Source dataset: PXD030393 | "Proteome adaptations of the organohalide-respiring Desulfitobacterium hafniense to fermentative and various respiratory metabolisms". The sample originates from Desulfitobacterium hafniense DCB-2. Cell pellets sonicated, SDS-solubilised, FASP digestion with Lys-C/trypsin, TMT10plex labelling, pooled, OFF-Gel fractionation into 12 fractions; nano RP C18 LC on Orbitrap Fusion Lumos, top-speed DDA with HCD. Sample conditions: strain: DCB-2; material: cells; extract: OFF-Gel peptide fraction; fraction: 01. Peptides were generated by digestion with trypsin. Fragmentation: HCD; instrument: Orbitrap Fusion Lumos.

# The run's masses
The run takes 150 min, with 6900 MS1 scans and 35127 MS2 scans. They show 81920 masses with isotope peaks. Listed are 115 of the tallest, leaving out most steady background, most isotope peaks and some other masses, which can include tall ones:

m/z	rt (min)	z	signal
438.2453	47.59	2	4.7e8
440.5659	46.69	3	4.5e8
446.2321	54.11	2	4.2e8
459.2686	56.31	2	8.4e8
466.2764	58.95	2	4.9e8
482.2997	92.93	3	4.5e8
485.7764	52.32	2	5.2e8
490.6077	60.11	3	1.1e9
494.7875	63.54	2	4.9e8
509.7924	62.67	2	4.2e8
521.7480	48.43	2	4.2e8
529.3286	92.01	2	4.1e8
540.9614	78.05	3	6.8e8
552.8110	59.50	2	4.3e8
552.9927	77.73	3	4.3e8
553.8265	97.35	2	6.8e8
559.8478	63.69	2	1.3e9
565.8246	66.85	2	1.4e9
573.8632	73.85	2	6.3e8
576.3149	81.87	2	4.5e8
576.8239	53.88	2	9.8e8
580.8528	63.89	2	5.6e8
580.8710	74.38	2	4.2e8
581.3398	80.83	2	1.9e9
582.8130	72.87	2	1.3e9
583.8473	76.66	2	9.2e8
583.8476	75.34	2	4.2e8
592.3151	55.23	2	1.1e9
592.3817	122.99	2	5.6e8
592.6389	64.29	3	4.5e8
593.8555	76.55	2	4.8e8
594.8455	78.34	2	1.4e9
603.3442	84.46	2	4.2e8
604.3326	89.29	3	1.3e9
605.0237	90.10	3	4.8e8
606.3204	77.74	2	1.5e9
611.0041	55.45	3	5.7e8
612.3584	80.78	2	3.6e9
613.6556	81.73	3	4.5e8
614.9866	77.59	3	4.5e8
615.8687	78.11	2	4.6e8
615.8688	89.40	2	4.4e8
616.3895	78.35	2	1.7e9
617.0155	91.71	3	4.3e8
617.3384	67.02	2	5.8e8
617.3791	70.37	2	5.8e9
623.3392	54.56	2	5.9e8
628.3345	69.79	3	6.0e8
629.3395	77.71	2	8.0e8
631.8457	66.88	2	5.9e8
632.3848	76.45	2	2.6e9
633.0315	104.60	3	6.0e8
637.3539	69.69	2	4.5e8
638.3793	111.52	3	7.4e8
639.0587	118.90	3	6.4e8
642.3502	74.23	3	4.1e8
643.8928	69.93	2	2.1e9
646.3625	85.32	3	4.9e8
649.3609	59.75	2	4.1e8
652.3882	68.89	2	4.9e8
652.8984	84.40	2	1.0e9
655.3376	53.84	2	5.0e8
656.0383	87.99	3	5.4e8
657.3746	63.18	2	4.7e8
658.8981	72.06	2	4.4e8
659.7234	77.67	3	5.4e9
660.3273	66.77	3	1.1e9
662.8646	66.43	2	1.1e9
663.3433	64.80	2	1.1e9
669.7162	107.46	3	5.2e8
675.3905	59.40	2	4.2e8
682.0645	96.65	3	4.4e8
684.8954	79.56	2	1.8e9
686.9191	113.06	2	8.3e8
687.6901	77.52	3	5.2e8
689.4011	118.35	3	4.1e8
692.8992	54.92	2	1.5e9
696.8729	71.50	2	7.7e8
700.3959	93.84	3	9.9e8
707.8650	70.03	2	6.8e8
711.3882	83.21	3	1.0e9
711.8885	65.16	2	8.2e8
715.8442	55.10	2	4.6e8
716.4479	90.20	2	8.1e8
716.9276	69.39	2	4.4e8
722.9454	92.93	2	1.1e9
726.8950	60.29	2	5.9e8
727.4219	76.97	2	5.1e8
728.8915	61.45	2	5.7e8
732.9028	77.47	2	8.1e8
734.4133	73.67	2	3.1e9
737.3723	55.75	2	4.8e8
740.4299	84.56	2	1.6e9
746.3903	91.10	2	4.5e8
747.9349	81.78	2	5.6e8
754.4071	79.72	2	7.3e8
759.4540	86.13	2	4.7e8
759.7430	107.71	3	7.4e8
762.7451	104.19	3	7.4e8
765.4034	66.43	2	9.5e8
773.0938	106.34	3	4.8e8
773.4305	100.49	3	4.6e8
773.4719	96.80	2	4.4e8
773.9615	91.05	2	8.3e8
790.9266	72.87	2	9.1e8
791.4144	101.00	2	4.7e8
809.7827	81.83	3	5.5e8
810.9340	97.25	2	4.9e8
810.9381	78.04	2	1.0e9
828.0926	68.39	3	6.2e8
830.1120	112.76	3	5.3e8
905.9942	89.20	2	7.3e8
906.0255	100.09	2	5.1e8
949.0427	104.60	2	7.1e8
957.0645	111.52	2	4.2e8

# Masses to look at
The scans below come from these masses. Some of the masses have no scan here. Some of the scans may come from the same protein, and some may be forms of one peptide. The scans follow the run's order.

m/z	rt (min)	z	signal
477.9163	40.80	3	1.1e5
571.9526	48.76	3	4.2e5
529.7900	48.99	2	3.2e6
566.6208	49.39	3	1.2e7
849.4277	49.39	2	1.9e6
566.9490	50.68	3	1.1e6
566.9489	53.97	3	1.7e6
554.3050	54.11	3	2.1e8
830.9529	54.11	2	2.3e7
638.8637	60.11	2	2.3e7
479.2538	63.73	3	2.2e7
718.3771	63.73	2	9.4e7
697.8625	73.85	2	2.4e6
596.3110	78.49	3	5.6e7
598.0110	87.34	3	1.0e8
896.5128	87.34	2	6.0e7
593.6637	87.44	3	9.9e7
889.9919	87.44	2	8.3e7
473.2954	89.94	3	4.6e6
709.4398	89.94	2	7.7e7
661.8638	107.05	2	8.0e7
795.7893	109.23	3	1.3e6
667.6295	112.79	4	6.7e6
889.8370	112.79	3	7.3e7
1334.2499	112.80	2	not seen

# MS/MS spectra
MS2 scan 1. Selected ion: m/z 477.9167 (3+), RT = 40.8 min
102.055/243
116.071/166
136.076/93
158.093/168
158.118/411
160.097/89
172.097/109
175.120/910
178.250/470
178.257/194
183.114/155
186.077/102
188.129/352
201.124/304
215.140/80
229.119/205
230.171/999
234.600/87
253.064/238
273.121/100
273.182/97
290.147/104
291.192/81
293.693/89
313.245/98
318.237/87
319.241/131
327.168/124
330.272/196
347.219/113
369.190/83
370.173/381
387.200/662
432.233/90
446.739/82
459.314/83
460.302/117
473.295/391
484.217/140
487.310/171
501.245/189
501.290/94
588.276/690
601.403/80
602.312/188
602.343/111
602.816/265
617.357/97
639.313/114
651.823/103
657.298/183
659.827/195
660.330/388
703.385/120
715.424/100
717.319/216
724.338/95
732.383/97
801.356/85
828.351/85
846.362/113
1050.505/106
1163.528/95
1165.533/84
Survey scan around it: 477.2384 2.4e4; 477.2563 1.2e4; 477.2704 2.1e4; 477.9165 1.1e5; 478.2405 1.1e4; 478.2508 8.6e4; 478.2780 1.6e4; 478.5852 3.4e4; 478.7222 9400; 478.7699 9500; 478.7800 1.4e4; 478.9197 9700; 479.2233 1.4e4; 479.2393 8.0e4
Assigned peaks: 175.120 is y1; 290.147 is y2; 387.200 is y3; 501.245 is y4; 588.276 is y5; 717.319 is y6; 846.362 is y7; 602.312 is y8++; 659.827 is y9++; 229.119 is b2; 293.693 is b3++; 715.424 is b4; 158.093 is y1-NH3; 273.121 is y2-NH3; 369.190 is y3-H2O; 370.173 is y3-NH3; 484.217 is y4-NH3; 828.351 is y7-H2O; 201.124 is a2; 703.385 is int K[TMT6plex]EES; 102.055 is imm(E); 230.171 is tag ion; 602.816 is y8++ 13C
Peptide candidates:
1. IDK[TMT6plex]EESNPDR | firm, 99%
Protein: Translation initiation factor IF-2 (infB, Q24UI6)

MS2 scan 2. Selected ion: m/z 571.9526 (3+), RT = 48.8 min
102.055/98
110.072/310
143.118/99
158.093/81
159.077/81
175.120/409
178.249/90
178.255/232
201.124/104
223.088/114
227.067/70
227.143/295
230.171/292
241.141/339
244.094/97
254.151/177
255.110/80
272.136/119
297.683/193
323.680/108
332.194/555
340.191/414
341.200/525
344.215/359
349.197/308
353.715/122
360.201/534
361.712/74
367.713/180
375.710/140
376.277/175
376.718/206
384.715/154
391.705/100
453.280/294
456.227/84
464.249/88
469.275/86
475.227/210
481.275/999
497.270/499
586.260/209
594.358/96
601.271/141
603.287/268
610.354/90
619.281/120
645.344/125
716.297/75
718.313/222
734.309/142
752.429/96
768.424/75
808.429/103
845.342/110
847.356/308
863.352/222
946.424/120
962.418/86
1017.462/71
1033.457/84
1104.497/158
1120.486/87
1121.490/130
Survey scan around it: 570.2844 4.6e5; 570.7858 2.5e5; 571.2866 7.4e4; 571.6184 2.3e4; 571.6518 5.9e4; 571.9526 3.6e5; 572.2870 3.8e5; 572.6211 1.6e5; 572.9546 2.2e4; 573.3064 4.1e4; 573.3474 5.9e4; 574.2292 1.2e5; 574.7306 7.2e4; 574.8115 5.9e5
Assigned peaks: none made
Peptide candidates: unidentified

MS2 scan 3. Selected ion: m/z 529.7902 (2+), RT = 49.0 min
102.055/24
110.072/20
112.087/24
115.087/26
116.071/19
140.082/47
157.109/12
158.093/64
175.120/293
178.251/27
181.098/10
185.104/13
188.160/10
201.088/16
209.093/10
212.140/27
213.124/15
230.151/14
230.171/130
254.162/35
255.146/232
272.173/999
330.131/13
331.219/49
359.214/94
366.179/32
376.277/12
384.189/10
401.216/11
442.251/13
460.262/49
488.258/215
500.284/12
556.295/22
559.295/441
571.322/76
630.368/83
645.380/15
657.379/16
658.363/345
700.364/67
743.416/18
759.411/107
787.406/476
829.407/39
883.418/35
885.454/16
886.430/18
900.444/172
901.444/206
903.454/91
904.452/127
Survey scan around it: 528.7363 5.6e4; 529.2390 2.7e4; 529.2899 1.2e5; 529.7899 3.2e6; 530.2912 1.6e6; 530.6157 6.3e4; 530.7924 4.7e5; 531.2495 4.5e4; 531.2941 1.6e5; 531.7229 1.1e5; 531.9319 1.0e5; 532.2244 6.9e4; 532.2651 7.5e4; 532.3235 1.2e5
Assigned peaks: 175.120 is y1; 272.173 is y2; 401.216 is y3; 500.284 is y4; 571.322 is y5; 700.364 is y6; 359.214 is b1; 488.258 is b2; 559.295 is b3; 658.363 is b4; 787.406 is b5; 157.109 is y1-H2O; 158.093 is y1-NH3; 254.162 is y2-H2O; 255.146 is y2-NH3; 384.189 is y3-NH3; 331.219 is a1; 460.262 is a2; 630.368 is a4; 759.411 is a5; 201.088 is int Q[Deamidated]A; 102.055 is imm(E); 112.087 is imm(R-NH3); 230.171 is tag ion
Peptide candidates:
1. [TMT6plex]-EQ[Deamidated]AVEPR | firm, 99%
Protein: Translation initiation factor IF-2 (infB, Q24UI6)

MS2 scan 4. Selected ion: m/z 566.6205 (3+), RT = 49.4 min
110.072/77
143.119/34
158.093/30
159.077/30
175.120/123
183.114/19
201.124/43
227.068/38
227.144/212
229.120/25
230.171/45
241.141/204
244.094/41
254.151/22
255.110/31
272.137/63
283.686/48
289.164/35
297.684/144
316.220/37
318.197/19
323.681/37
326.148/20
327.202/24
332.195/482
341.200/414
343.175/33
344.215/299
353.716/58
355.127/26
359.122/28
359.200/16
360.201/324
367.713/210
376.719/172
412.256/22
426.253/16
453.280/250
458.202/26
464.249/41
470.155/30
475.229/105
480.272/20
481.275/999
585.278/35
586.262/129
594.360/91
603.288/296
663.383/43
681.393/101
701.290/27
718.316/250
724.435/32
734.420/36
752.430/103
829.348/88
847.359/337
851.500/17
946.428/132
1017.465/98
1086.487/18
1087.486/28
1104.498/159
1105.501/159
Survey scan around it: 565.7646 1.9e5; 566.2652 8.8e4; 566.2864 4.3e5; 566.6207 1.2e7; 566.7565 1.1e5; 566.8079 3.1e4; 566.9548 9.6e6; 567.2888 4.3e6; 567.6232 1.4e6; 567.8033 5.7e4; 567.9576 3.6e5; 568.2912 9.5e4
Assigned peaks: 175.120 is y1; 289.164 is y2; 360.201 is y3; 475.229 is y4; 603.288 is y5; 718.316 is y6; 847.359 is y7; 946.428 is y8; 1017.465 is y9; 1104.498 is y10; 344.215 is b1; 481.275 is b2; 241.141 is b2++; 594.360 is b3; 297.684 is b3++; 681.393 is b4; 341.200 is b4++; 752.430 is b5; 376.719 is b5++; 851.500 is b6; 426.253 is b6++; 158.093 is y1-NH3; 272.137 is y2-NH3; 343.175 is y3-NH3; 458.202 is y4-NH3; 585.278 is y5-H2O; 586.262 is y5-NH3; 701.290 is y6-NH3; 829.348 is y7-H2O; 1086.487 is y10-H2O; 464.249 is b2-NH3; 663.383 is b4-H2O; 332.195 is b4-H2O++; 734.420 is b5-H2O; 367.713 is b5-H2O++; 316.220 is a1; 453.280 is a2; 724.435 is a5; 159.077 is int SA; 183.114 is int LS-H2O; 201.124 is int LS; 229.120 is int VE; 244.094 is int DQ; 359.122 is int DQD; 110.072 is imm(H); 230.171 is tag ion; 1105.501 is y10 13C
Peptide candidates:
1. [TMT6plex]-NHLSAVEDQDANR | firm, 99%
Protein: Translation initiation factor IF-2 (infB, Q24UI6)

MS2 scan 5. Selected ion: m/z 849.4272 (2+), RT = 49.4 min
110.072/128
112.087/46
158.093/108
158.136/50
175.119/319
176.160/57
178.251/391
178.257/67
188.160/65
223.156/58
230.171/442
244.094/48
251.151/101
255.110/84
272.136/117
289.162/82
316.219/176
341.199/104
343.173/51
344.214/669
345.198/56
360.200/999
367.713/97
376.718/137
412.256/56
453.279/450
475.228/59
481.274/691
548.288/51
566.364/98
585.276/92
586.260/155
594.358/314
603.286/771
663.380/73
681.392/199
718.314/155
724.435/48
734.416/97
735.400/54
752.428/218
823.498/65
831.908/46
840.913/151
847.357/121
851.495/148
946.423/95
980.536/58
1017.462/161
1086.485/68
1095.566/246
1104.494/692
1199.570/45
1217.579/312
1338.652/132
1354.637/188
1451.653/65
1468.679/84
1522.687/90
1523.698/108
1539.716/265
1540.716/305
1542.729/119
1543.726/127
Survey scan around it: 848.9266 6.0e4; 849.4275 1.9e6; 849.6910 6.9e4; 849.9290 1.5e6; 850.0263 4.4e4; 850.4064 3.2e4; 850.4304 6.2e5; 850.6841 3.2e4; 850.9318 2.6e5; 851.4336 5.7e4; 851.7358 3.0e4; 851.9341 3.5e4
Same neutral mass as scan 4, at another charge and at about the same time. Recurring here: scan 4's y3, y4, y5, y6, y7, y8, y9 and y10.
Assigned peaks: 175.119 is y1; 289.162 is y2; 360.200 is y3; 475.228 is y4; 603.286 is y5; 718.314 is y6; 847.357 is y7; 946.423 is y8; 1017.462 is y9; 1104.494 is y10; 1217.579 is y11; 1354.637 is y12; 344.214 is b1; 481.274 is b2; 594.358 is b3; 681.392 is b4; 752.428 is b5; 851.495 is b6; 980.536 is b7; 1095.566 is b8; 548.288 is b8++; 1338.652 is b10; 158.093 is y1-NH3; 272.136 is y2-NH3; 343.173 is y3-NH3; 585.276 is y5-H2O; 586.260 is y5-NH3; 1086.485 is y10-H2O; 1199.570 is y11-H2O; 663.380 is b4-H2O; 734.416 is b5-H2O; 735.400 is b5-NH3; 316.219 is a1; 453.279 is a2; 566.364 is a3; 724.435 is a5; 823.498 is a6; 840.913 is p-NH3++; 223.156 is int HL-CO; 244.094 is int DQ; 251.151 is int HL; 110.072 is imm(H); 112.087 is imm(R-NH3); 230.171 is tag ion
Peptide candidates:
1. [TMT6plex]-NHLSAVEDQDANR | firm, 99%
Protein: Translation initiation factor IF-2 (infB, Q24UI6)

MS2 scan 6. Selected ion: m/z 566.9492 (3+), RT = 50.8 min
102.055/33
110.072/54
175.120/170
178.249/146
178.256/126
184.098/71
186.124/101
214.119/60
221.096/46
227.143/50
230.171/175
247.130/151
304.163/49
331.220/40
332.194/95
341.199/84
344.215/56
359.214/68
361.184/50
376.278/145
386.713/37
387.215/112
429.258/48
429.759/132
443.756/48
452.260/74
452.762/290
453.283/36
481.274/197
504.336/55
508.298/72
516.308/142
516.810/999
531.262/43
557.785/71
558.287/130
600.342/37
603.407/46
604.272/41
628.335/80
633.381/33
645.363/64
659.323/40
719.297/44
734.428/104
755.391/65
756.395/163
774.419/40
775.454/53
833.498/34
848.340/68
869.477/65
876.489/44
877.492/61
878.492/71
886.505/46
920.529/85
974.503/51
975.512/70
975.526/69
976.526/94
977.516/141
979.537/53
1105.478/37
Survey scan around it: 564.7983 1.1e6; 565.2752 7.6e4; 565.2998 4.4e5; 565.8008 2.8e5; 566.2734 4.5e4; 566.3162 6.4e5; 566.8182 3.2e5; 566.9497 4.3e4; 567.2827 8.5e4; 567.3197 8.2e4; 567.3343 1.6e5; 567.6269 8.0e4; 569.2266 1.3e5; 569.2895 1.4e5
Compared with scan 5, this peptide measures about 0.99 Da heavier. The peaks in common include scan 5's b1, b2 and y1. Shifted by that mass: scan 5's y3 to 361.184, y5 to 604.272, y6 to 719.297, y7 to 848.340, y10 to 1105.478.
Assigned peaks: 175.120 is y1; 361.184 is y3; 604.272 is y5; 719.297 is y6; 848.340 is y7; 1105.478 is y10; 344.215 is b1; 481.274 is b2; 341.199 is b4++; 332.194 is b4-H2O++; 453.283 is a2; 102.055 is imm(E); 110.072 is imm(H); 230.171 is tag ion
Peptide candidates:
1. [TMT6plex]-NHLSAVEDQDAN[Deamidated]R | good, 95%
Protein: Translation initiation factor IF-2 (infB, Q24UI6)

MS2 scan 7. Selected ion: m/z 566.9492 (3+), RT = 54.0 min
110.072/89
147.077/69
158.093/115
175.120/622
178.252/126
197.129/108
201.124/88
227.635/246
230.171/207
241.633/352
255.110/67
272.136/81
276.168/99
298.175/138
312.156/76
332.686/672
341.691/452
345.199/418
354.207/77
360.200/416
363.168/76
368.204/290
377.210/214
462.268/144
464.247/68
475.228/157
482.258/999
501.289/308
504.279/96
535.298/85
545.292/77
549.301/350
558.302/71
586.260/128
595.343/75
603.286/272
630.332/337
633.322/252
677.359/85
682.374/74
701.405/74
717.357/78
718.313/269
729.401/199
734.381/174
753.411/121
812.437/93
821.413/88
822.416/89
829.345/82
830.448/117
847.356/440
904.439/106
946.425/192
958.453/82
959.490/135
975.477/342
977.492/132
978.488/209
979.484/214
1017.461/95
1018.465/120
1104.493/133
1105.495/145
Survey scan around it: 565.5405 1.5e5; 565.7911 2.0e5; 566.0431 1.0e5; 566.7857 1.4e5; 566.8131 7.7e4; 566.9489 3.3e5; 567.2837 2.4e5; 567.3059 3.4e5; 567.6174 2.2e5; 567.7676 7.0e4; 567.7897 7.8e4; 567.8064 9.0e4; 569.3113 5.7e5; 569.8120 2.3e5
Relative to scan 5, this peptide measures about 0.99 Da heavier. Shared peaks include that scan's y3, y4, y5, y6, y7, y8, y9 and y10. Shifted by that mass: that scan's b1 to 345.199, b2 to 482.258, b3 to 595.343, b4 to 682.374, b5 to 753.411.
Assigned peaks: 175.120 is y1; 360.200 is y3; 475.228 is y4; 603.286 is y5; 718.313 is y6; 847.356 is y7; 946.425 is y8; 1017.461 is y9; 1104.493 is y10; 345.199 is b1; 482.258 is b2; 241.633 is b2++; 595.343 is b3; 298.175 is b3++; 682.374 is b4; 341.691 is b4++; 753.411 is b5; 377.210 is b5++; 158.093 is y1-NH3; 272.136 is y2-NH3; 586.260 is y5-NH3; 829.345 is y7-H2O; 464.247 is b2-H2O; 332.686 is b4-H2O++; 368.204 is b5-H2O++; 201.124 is int LS; 110.072 is imm(H); 230.171 is tag ion; 1018.465 is y9 13C; 1105.495 is y10 13C
Peptide candidates:
1. [TMT6plex]-N[Deamidated]HLSAVEDQDANR | firm, 99%
Protein: Translation initiation factor IF-2 (infB, Q24UI6)

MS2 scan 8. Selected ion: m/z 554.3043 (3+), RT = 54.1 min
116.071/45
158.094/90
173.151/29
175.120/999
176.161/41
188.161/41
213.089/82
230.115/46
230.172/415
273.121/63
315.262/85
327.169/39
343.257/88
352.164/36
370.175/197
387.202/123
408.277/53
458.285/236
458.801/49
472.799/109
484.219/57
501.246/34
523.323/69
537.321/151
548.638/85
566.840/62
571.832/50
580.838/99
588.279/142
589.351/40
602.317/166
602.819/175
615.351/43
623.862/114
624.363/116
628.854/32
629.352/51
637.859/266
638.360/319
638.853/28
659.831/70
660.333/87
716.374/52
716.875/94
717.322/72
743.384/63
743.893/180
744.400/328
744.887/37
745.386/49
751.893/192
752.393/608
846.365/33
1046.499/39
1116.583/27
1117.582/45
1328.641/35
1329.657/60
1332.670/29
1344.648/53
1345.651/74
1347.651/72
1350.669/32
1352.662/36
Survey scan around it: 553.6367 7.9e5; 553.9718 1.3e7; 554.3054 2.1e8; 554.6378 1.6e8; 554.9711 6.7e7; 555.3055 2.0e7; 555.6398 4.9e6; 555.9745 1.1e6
Against scan 1, this peptide measures about 229.16 Da heavier. The peaks in common include scan 1's y1, y3, y4, y5, y6, y7, y8++ and y9++. Shifted by that mass, divided by the ion's charge: that scan's b2 to 458.285, b3++ to 408.277.
Assigned peaks: 175.120 is y1; 387.202 is y3; 501.246 is y4; 588.279 is y5; 717.322 is y6; 846.365 is y7; 602.317 is y8++; 659.831 is y9++; 343.257 is b1; 458.285 is b2; 408.277 is b3++; 472.799 is b4++; 537.321 is b5++; 580.838 is b6++; 637.859 is b7++; 743.893 is b9++; 158.094 is y1-NH3; 273.121 is y2-NH3; 370.175 is y3-NH3; 484.219 is y4-NH3; 571.832 is b6-H2O++; 628.854 is b7-H2O++; 315.262 is a1; 213.089 is int PD; 230.172 is tag ion; 602.819 is y8++ 13C; 638.360 is b7++ 13C; 660.333 is y9++ 13C
Peptide candidates:
1. [TMT6plex]-IDK[TMT6plex]EESNPDR | firm, 99%
Protein: Translation initiation factor IF-2 (infB, Q24UI6)

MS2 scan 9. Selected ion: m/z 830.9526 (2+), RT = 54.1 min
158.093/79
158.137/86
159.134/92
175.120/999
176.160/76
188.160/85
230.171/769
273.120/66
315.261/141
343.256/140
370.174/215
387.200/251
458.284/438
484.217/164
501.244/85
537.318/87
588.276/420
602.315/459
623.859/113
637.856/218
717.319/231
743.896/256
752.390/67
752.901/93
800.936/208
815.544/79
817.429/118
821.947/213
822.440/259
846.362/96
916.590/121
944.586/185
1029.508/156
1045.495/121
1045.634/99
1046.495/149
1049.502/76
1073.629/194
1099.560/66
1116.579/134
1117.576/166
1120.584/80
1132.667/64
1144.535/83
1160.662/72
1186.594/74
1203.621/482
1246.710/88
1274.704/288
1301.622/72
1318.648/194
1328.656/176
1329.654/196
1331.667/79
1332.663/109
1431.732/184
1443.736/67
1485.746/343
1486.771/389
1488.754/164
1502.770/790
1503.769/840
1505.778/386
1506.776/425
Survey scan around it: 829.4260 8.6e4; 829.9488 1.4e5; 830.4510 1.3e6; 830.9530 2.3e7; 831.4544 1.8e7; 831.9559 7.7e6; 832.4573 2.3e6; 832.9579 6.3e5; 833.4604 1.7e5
Same neutral mass as scan 8, in a different charge state and at about the same time. Shared peaks include scan 8's b9++, y1, y3, y4, y5, y6, y7 and y8++.
Assigned peaks: 175.120 is y1; 387.200 is y3; 501.244 is y4; 588.276 is y5; 717.319 is y6; 846.362 is y7; 1203.621 is y8; 602.315 is y8++; 1318.648 is y9; 343.256 is b1; 458.284 is b2; 815.544 is b3; 944.586 is b4; 1073.629 is b5; 537.318 is b5++; 1160.662 is b6; 1274.704 is b7; 637.856 is b7++; 743.896 is b9++; 158.093 is y1-NH3; 273.120 is y2-NH3; 370.174 is y3-NH3; 484.217 is y4-NH3; 1186.594 is y8-NH3; 1301.622 is y9-NH3; 315.261 is a1; 916.590 is a4; 1045.634 is a5; 1132.667 is a6; 1246.710 is a7; 821.947 is p-H2O++; 822.440 is p-NH3++; 230.171 is tag ion
Peptide candidates:
1. [TMT6plex]-IDK[TMT6plex]EESNPDR | firm, 99%
Protein: Translation initiation factor IF-2 (infB, Q24UI6)

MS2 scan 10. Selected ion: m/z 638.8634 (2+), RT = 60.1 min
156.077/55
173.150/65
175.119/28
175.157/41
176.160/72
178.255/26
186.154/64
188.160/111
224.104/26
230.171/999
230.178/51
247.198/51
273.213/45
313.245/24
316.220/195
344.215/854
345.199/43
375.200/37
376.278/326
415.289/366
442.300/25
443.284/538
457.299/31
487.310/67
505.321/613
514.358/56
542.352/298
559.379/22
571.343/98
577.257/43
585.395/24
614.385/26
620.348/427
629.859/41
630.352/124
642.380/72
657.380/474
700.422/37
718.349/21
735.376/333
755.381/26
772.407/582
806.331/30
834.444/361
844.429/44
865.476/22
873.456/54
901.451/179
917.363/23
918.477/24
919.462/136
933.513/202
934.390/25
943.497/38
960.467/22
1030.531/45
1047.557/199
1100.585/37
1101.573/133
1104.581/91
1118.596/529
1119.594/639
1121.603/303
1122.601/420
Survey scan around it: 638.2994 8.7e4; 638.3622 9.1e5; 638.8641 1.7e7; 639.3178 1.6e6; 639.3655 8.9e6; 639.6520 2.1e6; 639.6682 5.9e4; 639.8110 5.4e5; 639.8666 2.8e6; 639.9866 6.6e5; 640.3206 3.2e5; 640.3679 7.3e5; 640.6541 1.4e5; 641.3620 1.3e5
Assigned peaks: 376.278 is y1; 505.321 is y2; 620.348 is y3; 735.376 is y4; 834.444 is y5; 933.513 is y6; 344.215 is b1; 443.284 is b2; 542.352 is b3; 657.380 is b4; 772.407 is b5; 901.451 is b6; 487.310 is y2-H2O; 718.349 is y4-NH3; 755.381 is b5-NH3; 316.220 is a1; 415.289 is a2; 514.358 is a3; 873.456 is a6; 629.859 is p-H2O++; 630.352 is p-NH3++; 230.171 is tag ion
Peptide candidates:
1. [TMT6plex]-NVVDDEK[TMT6plex] | firm, 99%
Protein: Translation initiation factor IF-2 (infB, Q24UI6)

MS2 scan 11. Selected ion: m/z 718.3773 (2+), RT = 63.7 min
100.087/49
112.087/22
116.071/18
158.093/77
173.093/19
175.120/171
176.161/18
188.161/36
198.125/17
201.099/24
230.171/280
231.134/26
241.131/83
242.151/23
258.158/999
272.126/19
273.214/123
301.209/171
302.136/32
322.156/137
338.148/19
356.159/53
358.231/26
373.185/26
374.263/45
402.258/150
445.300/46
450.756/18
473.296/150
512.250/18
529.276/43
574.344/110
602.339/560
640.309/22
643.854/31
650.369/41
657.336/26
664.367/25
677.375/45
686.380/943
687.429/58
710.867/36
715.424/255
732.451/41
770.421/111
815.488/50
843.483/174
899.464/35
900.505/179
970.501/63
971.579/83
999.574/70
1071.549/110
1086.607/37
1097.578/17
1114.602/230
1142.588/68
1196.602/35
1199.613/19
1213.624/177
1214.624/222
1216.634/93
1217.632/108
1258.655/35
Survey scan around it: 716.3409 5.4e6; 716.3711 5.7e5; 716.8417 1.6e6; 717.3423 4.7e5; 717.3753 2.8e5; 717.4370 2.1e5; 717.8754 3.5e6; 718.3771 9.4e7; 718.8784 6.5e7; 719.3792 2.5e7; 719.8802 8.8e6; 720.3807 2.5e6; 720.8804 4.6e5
Assigned peaks: 175.120 is y1; 322.156 is y2; 301.209 is b1; 402.258 is b2; 473.296 is b3; 602.339 is b4; 715.424 is b5; 843.483 is b6; 900.505 is b7; 999.574 is b8; 1114.602 is b9; 158.093 is y1-NH3; 258.158 is y2-CH4SO; 373.185 is y3-CH4SO; 529.276 is y5-CH4SO; 657.336 is y6-CH4SO; 770.421 is y7-CH4SO; 899.464 is y8-CH4SO; 970.501 is y9-CH4SO; 1071.549 is y10-CH4SO; 1097.578 is b9-NH3; 273.214 is a1; 374.263 is a2; 445.300 is a3; 574.344 is a4; 687.429 is a5; 815.488 is a6; 971.579 is a8; 1086.607 is a9; 686.380 is p-CH4SO++; 272.126 is int GVD; 302.136 is int TAE; 112.087 is imm(R-NH3); 230.171 is tag ion
Peptide candidates:
1. [TMT6plex]-ATAELQGVDM[Oxidation]R | firm, 99%
Protein: Translation initiation factor IF-2 (infB, Q24UI6)

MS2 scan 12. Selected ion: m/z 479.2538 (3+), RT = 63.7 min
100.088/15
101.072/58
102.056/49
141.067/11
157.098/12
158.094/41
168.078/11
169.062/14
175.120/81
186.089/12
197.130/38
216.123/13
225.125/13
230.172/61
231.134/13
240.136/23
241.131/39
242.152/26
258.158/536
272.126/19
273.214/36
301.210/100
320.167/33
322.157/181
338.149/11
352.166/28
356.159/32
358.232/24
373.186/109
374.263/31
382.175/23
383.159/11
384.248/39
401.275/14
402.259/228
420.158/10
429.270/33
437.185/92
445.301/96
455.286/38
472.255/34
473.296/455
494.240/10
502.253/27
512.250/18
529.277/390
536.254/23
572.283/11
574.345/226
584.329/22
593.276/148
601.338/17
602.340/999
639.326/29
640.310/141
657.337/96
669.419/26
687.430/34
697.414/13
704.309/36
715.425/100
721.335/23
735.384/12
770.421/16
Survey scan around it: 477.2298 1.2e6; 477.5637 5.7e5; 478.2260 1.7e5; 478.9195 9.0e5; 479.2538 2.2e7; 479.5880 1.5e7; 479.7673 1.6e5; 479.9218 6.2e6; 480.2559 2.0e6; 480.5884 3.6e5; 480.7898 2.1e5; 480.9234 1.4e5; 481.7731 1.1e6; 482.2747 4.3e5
The same neutral mass as scan 11, in a different charge state and at about the same time. Shared peaks include scan 11's b1, b2, b3, b4, b5, y1 and y2.
Assigned peaks: 175.120 is y1; 322.157 is y2; 437.185 is y3; 536.254 is y4; 593.276 is y5; 721.335 is y6; 301.210 is b1; 402.259 is b2; 473.296 is b3; 602.340 is b4; 715.425 is b5; 158.094 is y1-NH3; 258.158 is y2-CH4SO; 373.186 is y3-CH4SO; 420.158 is y3-NH3; 472.255 is y4-CH4SO; 529.277 is y5-CH4SO; 657.337 is y6-CH4SO; 704.309 is y6-NH3; 352.166 is y6-H2O++; 770.421 is y7-CH4SO; 384.248 is b2-H2O; 455.286 is b3-H2O; 584.329 is b4-H2O; 697.414 is b5-H2O; 273.214 is a1; 374.263 is a2; 445.301 is a3; 574.345 is a4; 687.430 is a5; 157.098 is int GV; 186.089 is int QG; 242.152 is int LQ; 272.126 is int GVD; 101.072 is imm(Q); 102.056 is imm(E); 230.172 is tag ion
Peptide candidates:
1. [TMT6plex]-ATAELQGVDM[Oxidation]R | firm, 99%
Protein: Translation initiation factor IF-2 (infB, Q24UI6)

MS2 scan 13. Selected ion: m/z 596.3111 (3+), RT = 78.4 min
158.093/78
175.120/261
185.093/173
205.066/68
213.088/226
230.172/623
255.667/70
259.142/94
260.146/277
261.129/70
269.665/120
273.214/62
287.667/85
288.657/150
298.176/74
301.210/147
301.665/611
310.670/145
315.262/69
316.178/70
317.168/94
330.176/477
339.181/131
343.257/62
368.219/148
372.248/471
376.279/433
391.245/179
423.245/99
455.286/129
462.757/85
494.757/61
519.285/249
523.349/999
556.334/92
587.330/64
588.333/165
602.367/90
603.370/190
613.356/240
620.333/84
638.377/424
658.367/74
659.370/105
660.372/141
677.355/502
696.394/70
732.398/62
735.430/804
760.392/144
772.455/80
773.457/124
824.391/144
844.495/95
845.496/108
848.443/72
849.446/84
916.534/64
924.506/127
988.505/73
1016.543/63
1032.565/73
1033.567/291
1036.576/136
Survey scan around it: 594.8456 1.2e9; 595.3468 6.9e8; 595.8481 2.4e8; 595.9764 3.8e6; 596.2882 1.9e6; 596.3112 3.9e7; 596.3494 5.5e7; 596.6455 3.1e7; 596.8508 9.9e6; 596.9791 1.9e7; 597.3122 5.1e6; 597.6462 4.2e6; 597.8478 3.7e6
Assigned peaks: 376.279 is y1; 523.349 is y2; 638.377 is y3; 735.430 is y4; 368.219 is y4++; 301.210 is b1; 372.248 is b2; 519.285 is b3; 620.333 is b4; 677.355 is b5; 824.391 is b6; 455.286 is b3-CH4SO; 556.334 is b4-CH4SO; 613.356 is b5-CH4SO; 760.392 is b6-CH4SO; 988.505 is b8-CH4SO; 273.214 is a1; 230.172 is tag ion
Peptide candidates:
1. [TMT6plex]-AAM[Oxidation]TGM[Oxidation]LDPDFK[TMT6plex] | firm, 99%
Protein: Translation initiation factor IF-2 (infB, Q24UI6)

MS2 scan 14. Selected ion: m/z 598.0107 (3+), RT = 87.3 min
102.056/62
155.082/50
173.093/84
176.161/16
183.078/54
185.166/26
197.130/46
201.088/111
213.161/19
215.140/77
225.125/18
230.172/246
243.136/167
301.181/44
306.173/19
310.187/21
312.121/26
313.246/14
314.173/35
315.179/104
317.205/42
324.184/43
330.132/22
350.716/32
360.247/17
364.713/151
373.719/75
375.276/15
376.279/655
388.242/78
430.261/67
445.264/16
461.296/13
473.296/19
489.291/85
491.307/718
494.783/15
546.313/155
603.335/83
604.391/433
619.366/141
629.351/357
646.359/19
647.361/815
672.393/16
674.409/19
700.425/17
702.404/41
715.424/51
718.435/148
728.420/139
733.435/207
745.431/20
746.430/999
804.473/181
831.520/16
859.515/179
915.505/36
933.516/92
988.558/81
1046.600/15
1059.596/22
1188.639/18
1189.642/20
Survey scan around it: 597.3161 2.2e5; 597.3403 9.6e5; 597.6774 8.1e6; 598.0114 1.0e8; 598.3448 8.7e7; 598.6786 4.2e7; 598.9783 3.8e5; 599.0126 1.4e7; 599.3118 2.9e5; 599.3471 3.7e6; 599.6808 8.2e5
Assigned peaks: 376.279 is y1; 491.307 is y2; 604.391 is y3; 733.435 is y4; 804.473 is y5; 933.516 is y6; 1046.600 is y7; 317.205 is b1; 388.242 is b2; 489.291 is b3; 546.313 is b4; 647.361 is b5; 746.430 is b6; 859.515 is b7; 988.558 is b8; 1059.596 is b9; 1188.639 is b10; 473.296 is y2-H2O; 715.424 is y4-H2O; 915.505 is y6-H2O; 629.351 is b5-H2O; 728.420 is b6-H2O; 360.247 is a2; 461.296 is a3; 619.366 is a5; 718.435 is a6; 831.520 is a7; 155.082 is int AT-H2O; 173.093 is int AT; 183.078 is int EA-H2O; 185.166 is int VI-CO; 201.088 is int EA; 213.161 is int VI; 215.140 is int IE-CO; 225.125 is int IE-H2O; 243.136 is int IE; 312.121 is int EAE-H2O; 314.173 is int IEA; 330.132 is int EAE; 102.056 is imm(E); 230.172 is tag ion; 1189.642 is b10 13C
Peptide candidates:
1. [TMT6plex]-SATGTVIEAELDK[TMT6plex] | firm, 99%
Protein: Translation initiation factor IF-2 (infB, Q24UI6)

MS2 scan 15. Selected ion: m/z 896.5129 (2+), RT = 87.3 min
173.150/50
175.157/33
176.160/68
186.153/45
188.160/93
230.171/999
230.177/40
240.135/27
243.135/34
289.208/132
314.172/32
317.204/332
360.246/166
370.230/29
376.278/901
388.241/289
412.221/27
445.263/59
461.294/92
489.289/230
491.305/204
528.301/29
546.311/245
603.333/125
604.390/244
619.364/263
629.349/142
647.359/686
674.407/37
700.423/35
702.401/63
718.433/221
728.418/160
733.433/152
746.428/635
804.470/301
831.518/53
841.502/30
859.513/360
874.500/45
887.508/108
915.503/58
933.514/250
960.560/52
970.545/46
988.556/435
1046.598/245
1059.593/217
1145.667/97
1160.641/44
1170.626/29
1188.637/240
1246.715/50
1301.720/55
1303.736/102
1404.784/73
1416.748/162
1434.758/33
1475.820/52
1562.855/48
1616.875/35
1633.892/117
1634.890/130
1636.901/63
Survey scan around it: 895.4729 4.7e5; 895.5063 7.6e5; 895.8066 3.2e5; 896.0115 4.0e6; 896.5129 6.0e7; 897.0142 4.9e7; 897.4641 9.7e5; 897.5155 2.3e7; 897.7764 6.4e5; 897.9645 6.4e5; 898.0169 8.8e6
The same neutral mass as scan 14, at another charge and at about the same time. Shared peaks include scan 14's b10, y1, y2, y3, y4, y5, y6 and y7.
Assigned peaks: 376.278 is y1; 491.305 is y2; 604.390 is y3; 733.433 is y4; 804.470 is y5; 933.514 is y6; 1046.598 is y7; 1145.667 is y8; 1246.715 is y9; 1303.736 is y10; 1404.784 is y11; 1475.820 is y12; 317.204 is b1; 388.241 is b2; 489.289 is b3; 546.311 is b4; 647.359 is b5; 746.428 is b6; 859.513 is b7; 988.556 is b8; 1059.593 is b9; 1188.637 is b10; 1301.720 is b11; 1416.748 is b12; 915.503 is y6-H2O; 370.230 is b2-H2O; 528.301 is b4-H2O; 629.349 is b5-H2O; 728.418 is b6-H2O; 841.502 is b7-H2O; 970.545 is b8-H2O; 1170.626 is b10-H2O; 289.208 is a1; 360.246 is a2; 461.294 is a3; 619.364 is a5; 718.433 is a6; 831.518 is a7; 960.560 is a8; 1160.641 is a10; 887.508 is p-H2O++; 243.135 is int IE; 314.172 is int IEA; 230.171 is tag ion
Peptide candidates:
1. [TMT6plex]-SATGTVIEAELDK[TMT6plex] | firm, 99%
Protein: Translation initiation factor IF-2 (infB, Q24UI6)

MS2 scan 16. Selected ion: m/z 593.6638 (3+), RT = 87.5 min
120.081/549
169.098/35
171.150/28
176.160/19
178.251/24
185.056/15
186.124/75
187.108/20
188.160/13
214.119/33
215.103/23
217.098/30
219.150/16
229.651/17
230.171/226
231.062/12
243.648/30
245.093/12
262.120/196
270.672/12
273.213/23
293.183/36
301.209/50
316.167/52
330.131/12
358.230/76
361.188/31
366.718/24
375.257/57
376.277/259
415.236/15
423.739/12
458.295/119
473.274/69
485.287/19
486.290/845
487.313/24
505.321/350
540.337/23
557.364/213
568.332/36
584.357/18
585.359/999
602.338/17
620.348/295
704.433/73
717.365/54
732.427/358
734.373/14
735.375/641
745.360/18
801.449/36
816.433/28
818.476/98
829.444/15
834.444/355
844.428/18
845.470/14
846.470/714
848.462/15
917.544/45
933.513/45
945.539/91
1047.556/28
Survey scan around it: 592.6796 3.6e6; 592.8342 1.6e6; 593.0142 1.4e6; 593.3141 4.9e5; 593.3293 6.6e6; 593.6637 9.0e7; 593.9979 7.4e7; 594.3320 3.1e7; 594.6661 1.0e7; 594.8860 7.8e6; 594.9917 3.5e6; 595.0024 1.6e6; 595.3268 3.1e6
Against scan 10, the neutral mass is about 502.26 Da heavier. Recurring here: that scan's y1, y2, y3, y4, y5 and y6. Moved by the same mass: that scan's b1 to 846.470 (b6 here), b2 to 945.539 (b7 here).
Assigned peaks: 376.277 is y1; 505.321 is y2; 620.348 is y3; 735.375 is y4; 834.444 is y5; 933.513 is y6; 1047.556 is y7; 301.209 is b1; 358.230 is b2; 486.290 is b3; 585.359 is b4; 732.427 is b5; 846.470 is b6; 945.539 is b7; 487.313 is y2-H2O; 602.338 is y3-H2O; 717.365 is y4-H2O; 816.433 is y5-H2O; 568.332 is b4-NH3; 829.444 is b6-NH3; 273.213 is a1; 458.295 is a3; 557.364 is a4; 704.433 is a5; 818.476 is a6; 917.544 is a7; 186.124 is int NV-CO; 187.108 is int VD-CO; 214.119 is int NV; 215.103 is int VD; 231.062 is int DD; 262.120 is int FN; 330.131 is int VDD; 361.188 is int VFN; 120.081 is imm(F); 230.171 is tag ion
Peptide candidates:
1. [TMT6plex]-AGQVFNVVDDEK[TMT6plex] | firm, 99%
Protein: Translation initiation factor IF-2 (infB, Q24UI6)

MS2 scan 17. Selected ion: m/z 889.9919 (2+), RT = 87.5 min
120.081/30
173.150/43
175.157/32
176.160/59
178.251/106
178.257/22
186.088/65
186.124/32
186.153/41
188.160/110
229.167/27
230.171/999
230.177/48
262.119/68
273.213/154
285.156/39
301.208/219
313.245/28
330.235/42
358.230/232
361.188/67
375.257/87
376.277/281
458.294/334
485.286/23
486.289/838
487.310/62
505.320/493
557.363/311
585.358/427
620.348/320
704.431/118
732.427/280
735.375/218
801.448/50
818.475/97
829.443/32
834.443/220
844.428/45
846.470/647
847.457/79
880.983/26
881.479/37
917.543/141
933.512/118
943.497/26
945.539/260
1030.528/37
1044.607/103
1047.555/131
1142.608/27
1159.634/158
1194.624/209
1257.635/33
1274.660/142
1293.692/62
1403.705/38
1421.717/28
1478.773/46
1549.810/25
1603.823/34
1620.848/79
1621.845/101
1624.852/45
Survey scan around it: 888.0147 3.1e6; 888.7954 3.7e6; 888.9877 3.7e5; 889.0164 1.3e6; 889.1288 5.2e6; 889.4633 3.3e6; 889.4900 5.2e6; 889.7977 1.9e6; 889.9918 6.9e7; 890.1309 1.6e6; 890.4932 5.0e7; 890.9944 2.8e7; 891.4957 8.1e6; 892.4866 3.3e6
Same neutral mass as scan 16, in a different charge state and at about the same time. Recurring here: scan 16's b7, y1, y2, y3, y4, y5, y6 and y7.
Assigned peaks: 376.277 is y1; 505.320 is y2; 620.348 is y3; 735.375 is y4; 834.443 is y5; 933.512 is y6; 1047.555 is y7; 1194.624 is y8; 1293.692 is y9; 1478.773 is y11; 301.208 is b1; 358.230 is b2; 486.289 is b3; 585.358 is b4; 732.427 is b5; 846.470 is b6; 945.539 is b7; 1044.607 is b8; 1159.634 is b9; 1274.660 is b10; 1403.705 is b11; 487.310 is y2-H2O; 1030.528 is y7-NH3; 829.443 is b6-NH3; 1142.608 is b9-NH3; 1257.635 is b10-NH3; 273.213 is a1; 330.235 is a2; 458.294 is a3; 557.363 is a4; 704.431 is a5; 818.475 is a6; 917.543 is a7; 880.983 is p-H2O++; 881.479 is p-NH3++; 186.088 is int GQ; 262.119 is int FN; 285.156 is int GQV; 361.188 is int VFN; 120.081 is imm(F); 230.171 is tag ion
Peptide candidates:
1. [TMT6plex]-AGQVFNVVDDEK[TMT6plex] | firm, 99%
Protein: Translation initiation factor IF-2 (infB, Q24UI6)

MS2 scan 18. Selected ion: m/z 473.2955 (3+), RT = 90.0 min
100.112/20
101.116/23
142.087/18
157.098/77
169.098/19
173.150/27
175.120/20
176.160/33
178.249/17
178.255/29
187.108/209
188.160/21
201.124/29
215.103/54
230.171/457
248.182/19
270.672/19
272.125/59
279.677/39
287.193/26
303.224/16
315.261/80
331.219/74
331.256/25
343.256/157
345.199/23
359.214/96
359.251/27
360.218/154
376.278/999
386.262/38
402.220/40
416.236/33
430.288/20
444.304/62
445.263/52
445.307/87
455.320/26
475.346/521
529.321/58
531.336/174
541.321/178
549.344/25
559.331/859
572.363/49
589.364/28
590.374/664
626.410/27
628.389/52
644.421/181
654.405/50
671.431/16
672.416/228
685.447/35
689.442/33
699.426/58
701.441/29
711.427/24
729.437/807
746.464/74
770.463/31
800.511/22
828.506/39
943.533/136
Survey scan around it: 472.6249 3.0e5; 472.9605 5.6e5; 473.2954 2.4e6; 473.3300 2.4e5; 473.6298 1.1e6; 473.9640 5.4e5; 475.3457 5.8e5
Assigned peaks: 376.278 is y1; 475.346 is y2; 590.374 is y3; 689.442 is y4; 746.464 is y5; 359.214 is y8+++; 343.256 is b1; 559.331 is b3; 672.416 is b4; 729.437 is b5; 828.506 is b6; 943.533 is b7; 359.251 is y1-NH3; 572.363 is y3-H2O; 671.431 is y4-H2O; 541.321 is b3-H2O; 654.405 is b4-H2O; 711.427 is b5-H2O; 315.261 is a1; 444.304 is a2; 531.336 is a3; 644.421 is a4; 701.441 is a5; 800.511 is a6; 157.098 is int GV; 187.108 is int VD-CO; 201.124 is int SI; 215.103 is int VD; 272.125 is int GVD; 230.171 is tag ion
Peptide candidates:
1. [TMT6plex]-LESIGVDVK[TMT6plex] | firm, 99%
Protein: Translation initiation factor IF-2 (infB, Q24UI6)

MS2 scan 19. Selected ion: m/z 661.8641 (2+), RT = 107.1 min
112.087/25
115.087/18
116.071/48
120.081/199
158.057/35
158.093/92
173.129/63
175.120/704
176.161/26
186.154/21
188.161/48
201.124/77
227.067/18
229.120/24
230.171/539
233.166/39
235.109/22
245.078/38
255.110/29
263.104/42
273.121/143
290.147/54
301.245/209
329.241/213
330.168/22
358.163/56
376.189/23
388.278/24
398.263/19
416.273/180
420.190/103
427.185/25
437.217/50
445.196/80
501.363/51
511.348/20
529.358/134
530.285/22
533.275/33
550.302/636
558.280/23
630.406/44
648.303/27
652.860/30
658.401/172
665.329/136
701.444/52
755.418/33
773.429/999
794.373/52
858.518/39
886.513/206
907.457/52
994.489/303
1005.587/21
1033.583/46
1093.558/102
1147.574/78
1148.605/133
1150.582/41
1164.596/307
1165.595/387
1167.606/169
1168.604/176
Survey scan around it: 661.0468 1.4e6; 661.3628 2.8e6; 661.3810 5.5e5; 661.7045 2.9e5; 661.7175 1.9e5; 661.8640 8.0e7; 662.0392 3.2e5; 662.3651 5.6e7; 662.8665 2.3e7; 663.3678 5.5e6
Assigned peaks: 175.120 is y1; 290.147 is y2; 437.217 is y3; 550.302 is y4; 665.329 is y5; 794.373 is y6; 907.457 is y7; 994.489 is y8; 329.241 is b1; 416.273 is b2; 529.358 is b3; 658.401 is b4; 773.429 is b5; 886.513 is b6; 1033.583 is b7; 1148.605 is b8; 158.093 is y1-NH3; 273.121 is y2-NH3; 420.190 is y3-NH3; 533.275 is y4-NH3; 648.303 is y5-NH3; 398.263 is b2-H2O; 511.348 is b3-H2O; 755.418 is b5-H2O; 301.245 is a1; 388.278 is a2; 501.363 is a3; 630.406 is a4; 858.518 is a6; 1005.587 is a7; 652.860 is p-H2O++; 173.129 is int SL-CO; 201.124 is int SL; 227.067 is int ED-H2O; 229.120 is int DL; 235.109 is int FD-CO; 245.078 is int ED; 263.104 is int FD; 330.168 is int SLE; 358.163 is int LED; 376.189 is int DLF; 445.196 is int SLED; 112.087 is imm(R-NH3); 120.081 is imm(F); 230.171 is tag ion
Peptide candidates:
1. [TMT6plex]-VSLEDLFDR | firm, 99%
Protein: Translation initiation factor IF-2 (infB, Q24UI6)

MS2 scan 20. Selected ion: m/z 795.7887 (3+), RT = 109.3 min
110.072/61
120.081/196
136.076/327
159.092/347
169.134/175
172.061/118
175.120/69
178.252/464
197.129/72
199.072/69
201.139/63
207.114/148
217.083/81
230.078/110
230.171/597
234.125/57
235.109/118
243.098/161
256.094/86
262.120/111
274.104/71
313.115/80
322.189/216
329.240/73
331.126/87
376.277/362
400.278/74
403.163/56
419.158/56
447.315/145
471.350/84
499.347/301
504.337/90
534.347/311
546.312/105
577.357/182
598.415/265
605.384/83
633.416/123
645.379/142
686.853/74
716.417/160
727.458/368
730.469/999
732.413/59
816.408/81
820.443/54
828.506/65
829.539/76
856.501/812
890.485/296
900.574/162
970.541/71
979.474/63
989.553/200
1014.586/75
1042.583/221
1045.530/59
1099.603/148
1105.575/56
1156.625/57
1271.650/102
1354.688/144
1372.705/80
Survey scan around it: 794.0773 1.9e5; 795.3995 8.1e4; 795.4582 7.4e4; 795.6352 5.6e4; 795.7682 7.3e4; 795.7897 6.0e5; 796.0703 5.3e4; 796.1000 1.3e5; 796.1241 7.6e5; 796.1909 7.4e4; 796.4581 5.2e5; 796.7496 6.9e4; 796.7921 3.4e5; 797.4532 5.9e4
Assigned peaks: 376.277 is y1; 447.315 is y2; 534.347 is y3; 633.416 is y4; 730.469 is y5; 829.539 is y6; 900.574 is y7; 400.278 is b2; 499.347 is b3; 598.415 is b4; 727.458 is b5; 856.501 is b6; 1042.583 is b7; 1099.603 is b8; 1156.625 is b9; 1271.650 is b10; 1372.705 is b11; 1354.688 is b11-H2O; 471.350 is a3; 828.506 is a6; 1014.586 is a7; 169.134 is int VP-CO; 197.129 is int VP; 199.072 is int DT-H2O; 217.083 is int DT; 230.078 is int GGD; 256.094 is int GDT-H2O; 274.104 is int GDT; 331.126 is int GGDT; 159.092 is imm(W); 230.171 is tag ion
Peptide candidates:
1. [TMT6plex]-GLVVEEWGGDTIAVPVSAK[TMT6plex] | firm, 99%
Protein: Translation initiation factor IF-2 (infB, Q24UI6)

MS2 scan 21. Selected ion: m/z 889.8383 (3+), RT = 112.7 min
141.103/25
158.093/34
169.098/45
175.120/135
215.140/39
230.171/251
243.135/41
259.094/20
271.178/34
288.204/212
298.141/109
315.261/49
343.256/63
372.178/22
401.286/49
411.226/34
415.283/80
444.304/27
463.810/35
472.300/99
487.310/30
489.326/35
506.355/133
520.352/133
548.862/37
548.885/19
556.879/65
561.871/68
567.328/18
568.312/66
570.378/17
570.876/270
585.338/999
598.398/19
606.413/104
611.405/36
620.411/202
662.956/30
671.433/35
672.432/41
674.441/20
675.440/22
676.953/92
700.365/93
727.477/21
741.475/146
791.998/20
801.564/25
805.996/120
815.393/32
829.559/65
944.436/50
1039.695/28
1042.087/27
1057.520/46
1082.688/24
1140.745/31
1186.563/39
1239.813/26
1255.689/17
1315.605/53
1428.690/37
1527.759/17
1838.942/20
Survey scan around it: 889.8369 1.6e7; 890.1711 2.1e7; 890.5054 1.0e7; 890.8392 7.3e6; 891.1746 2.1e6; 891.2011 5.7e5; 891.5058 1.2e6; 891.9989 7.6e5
Assigned peaks: 175.120 is y1; 288.204 is y2; 585.338 is y5; 700.365 is y6; 815.393 is y7; 944.436 is y8; 1057.520 is y9; 1186.563 is y10; 1315.605 is y11; 1428.690 is y12; 1527.759 is y13; 1838.942 is y16; 343.256 is b1; 472.300 is b2; 829.559 is b3; 415.283 is b3++; 463.810 is b4++; 1039.695 is b5; 520.352 is b5++; 1140.745 is b6; 570.876 is b6++; 1239.813 is b7; 620.411 is b7++; 676.953 is b8++; 741.475 is b9++; 805.996 is b10++; 1042.087 is b14++; 158.093 is y1-NH3; 271.178 is y2-NH3; 567.328 is y5-H2O; 568.312 is y5-NH3; 561.871 is b6-H2O++; 611.405 is b7-H2O++; 315.261 is a1; 444.304 is a2; 801.564 is a3; 141.103 is int PA-CO; 169.098 is int PA; 215.140 is int IT; 243.135 is int IE; 259.094 is int EE; 298.141 is int PAE; 372.178 is int IEE; 411.226 is int PAEL; 487.310 is int EK[TMT6plex]; 230.171 is tag ion
Peptide candidates:
1. [TMT6plex]-IEK[TMT6plex]PITVIEEIEDDPAELR | firm, 99%
Protein: Translation initiation factor IF-2 (infB, Q24UI6)

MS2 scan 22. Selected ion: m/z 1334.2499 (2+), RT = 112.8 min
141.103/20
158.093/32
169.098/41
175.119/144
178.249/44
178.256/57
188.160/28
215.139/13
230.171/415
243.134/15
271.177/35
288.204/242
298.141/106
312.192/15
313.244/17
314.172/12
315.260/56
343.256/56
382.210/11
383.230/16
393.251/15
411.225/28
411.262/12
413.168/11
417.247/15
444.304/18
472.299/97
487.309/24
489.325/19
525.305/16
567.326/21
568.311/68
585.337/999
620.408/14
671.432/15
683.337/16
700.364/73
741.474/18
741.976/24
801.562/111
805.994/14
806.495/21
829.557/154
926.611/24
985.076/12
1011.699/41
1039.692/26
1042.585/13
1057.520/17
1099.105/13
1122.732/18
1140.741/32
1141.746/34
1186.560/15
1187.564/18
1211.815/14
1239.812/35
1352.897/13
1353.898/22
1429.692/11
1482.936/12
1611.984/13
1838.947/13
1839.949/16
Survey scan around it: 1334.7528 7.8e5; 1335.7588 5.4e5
The same neutral mass as scan 21, at another charge and at about the same time. Shared peaks include scan 21's b10++, y1, y2, y5, y6, y9, y10 and y16.
Assigned peaks: 175.119 is y1; 288.204 is y2; 417.247 is y3; 585.337 is y5; 700.364 is y6; 1057.520 is y9; 1186.560 is y10; 1838.947 is y16; 343.256 is b1; 472.299 is b2; 829.557 is b3; 926.611 is b4; 1039.692 is b5; 1140.741 is b6; 1239.812 is b7; 1352.897 is b8; 741.474 is b9++; 805.994 is b10++; 158.093 is y1-NH3; 271.177 is y2-NH3; 567.326 is y5-H2O; 568.311 is y5-NH3; 683.337 is y6-NH3; 1122.732 is b6-H2O; 315.260 is a1; 444.304 is a2; 801.562 is a3; 1011.699 is a5; 1211.815 is a7; 141.103 is int PA-CO; 169.098 is int PA; 215.139 is int IT; 243.134 is int IE; 298.141 is int PAE; 312.192 is int PIT; 314.172 is int AEL; 411.225 is int PAEL; 411.262 is int PITV; 413.168 is int DPAE; 487.309 is int EK[TMT6plex]; 230.171 is tag ion; 741.976 is b9++ 13C; 806.495 is b10++ 13C; 1141.746 is b6 13C; 1187.564 is y10 13C; 1839.949 is y16 13C
Peptide candidates:
1. [TMT6plex]-IEK[TMT6plex]PITVIEEIEDDPAELR | firm, 99%
Protein: Translation initiation factor IF-2 (infB, Q24UI6)

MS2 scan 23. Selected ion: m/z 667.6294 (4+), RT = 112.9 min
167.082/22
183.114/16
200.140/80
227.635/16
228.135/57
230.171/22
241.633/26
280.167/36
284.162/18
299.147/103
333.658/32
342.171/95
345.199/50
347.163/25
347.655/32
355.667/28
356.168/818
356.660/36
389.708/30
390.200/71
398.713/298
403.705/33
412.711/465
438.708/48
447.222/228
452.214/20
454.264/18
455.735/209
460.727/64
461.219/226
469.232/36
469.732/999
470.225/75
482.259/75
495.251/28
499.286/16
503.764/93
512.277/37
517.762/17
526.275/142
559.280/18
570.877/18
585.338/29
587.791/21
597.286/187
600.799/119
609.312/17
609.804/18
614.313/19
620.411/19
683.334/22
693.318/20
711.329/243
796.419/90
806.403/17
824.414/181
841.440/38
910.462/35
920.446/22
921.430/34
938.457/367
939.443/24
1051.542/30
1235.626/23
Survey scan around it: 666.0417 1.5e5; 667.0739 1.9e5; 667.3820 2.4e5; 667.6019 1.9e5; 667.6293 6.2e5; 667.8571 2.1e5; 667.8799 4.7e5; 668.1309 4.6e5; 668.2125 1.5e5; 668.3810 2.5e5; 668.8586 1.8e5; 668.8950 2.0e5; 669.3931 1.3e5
Same neutral mass as scan 21, in a different charge state and at about the same time. Recurring here: that scan's b6++, b7++ and y5.
Assigned peaks: 585.338 is y5; 570.877 is b6++; 620.411 is b7++; 284.162 is y5-H2O++; 683.334 is y6-NH3; 342.171 is y6-NH3++; 806.403 is y14-NH3++; 230.171 is tag ion
Peptide candidates:
1. [TMT6plex]-IEK[TMT6plex]PITVIEEIEDDPAELR | tentative, 60%
Protein: Translation initiation factor IF-2 (infB, Q24UI6), if the peptide is right

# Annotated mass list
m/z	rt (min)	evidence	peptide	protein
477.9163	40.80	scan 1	IDK[TMT6plex]EESNPDR	infB
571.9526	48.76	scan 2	unknown	-
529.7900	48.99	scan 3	[TMT6plex]-EQ[Deamidated]AVEPR	infB
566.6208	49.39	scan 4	[TMT6plex]-NHLSAVEDQDANR	infB
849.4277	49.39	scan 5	[TMT6plex]-NHLSAVEDQDANR	infB
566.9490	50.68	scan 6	[TMT6plex]-NHLSAVEDQDAN[Deamidated]R	infB
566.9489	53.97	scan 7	[TMT6plex]-N[Deamidated]HLSAVEDQDANR	infB
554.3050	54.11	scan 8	[TMT6plex]-IDK[TMT6plex]EESNPDR	infB
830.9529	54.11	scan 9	[TMT6plex]-IDK[TMT6plex]EESNPDR	infB
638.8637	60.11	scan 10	[TMT6plex]-NVVDDEK[TMT6plex]	infB
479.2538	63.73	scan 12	[TMT6plex]-ATAELQGVDM[Oxidation]R	infB
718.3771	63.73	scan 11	[TMT6plex]-ATAELQGVDM[Oxidation]R	infB
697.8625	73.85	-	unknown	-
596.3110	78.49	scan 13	[TMT6plex]-AAM[Oxidation]TGM[Oxidation]LDPDFK[TMT6plex]	infB
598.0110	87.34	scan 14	[TMT6plex]-SATGTVIEAELDK[TMT6plex]	infB
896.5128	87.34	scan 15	[TMT6plex]-SATGTVIEAELDK[TMT6plex]	infB
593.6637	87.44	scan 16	[TMT6plex]-AGQVFNVVDDEK[TMT6plex]	infB
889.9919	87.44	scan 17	[TMT6plex]-AGQVFNVVDDEK[TMT6plex]	infB
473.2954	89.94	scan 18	[TMT6plex]-LESIGVDVK[TMT6plex]	infB
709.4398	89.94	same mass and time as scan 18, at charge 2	[TMT6plex]-LESIGVDVK[TMT6plex]	infB
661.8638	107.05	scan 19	[TMT6plex]-VSLEDLFDR	infB
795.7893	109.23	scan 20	[TMT6plex]-GLVVEEWGGDTIAVPVSAK[TMT6plex]	infB
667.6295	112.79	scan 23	[TMT6plex]-IEK[TMT6plex]PITVIEEIEDDPAELR (uncertain)	infB, if the peptide is right
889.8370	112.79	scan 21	[TMT6plex]-IEK[TMT6plex]PITVIEEIEDDPAELR	infB
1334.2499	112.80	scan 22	[TMT6plex]-IEK[TMT6plex]PITVIEEIEDDPAELR	infB

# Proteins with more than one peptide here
- Scans 1, 3, 4, 5, 6, 7, 8, 9, 10, 11, 12, 13, 14, 15, 16, 17, 18, 19, 20, 21 and 22: 12 peptides of Translation initiation factor IF-2 (infB, Q24UI6). These scans cover residues 23-44, 56-62, 452-470, 582-591, 600-618, 646-658, 719-730, 754-762, 838-848 and 862-873 of its 971 residues. Scan 23 may belong here too.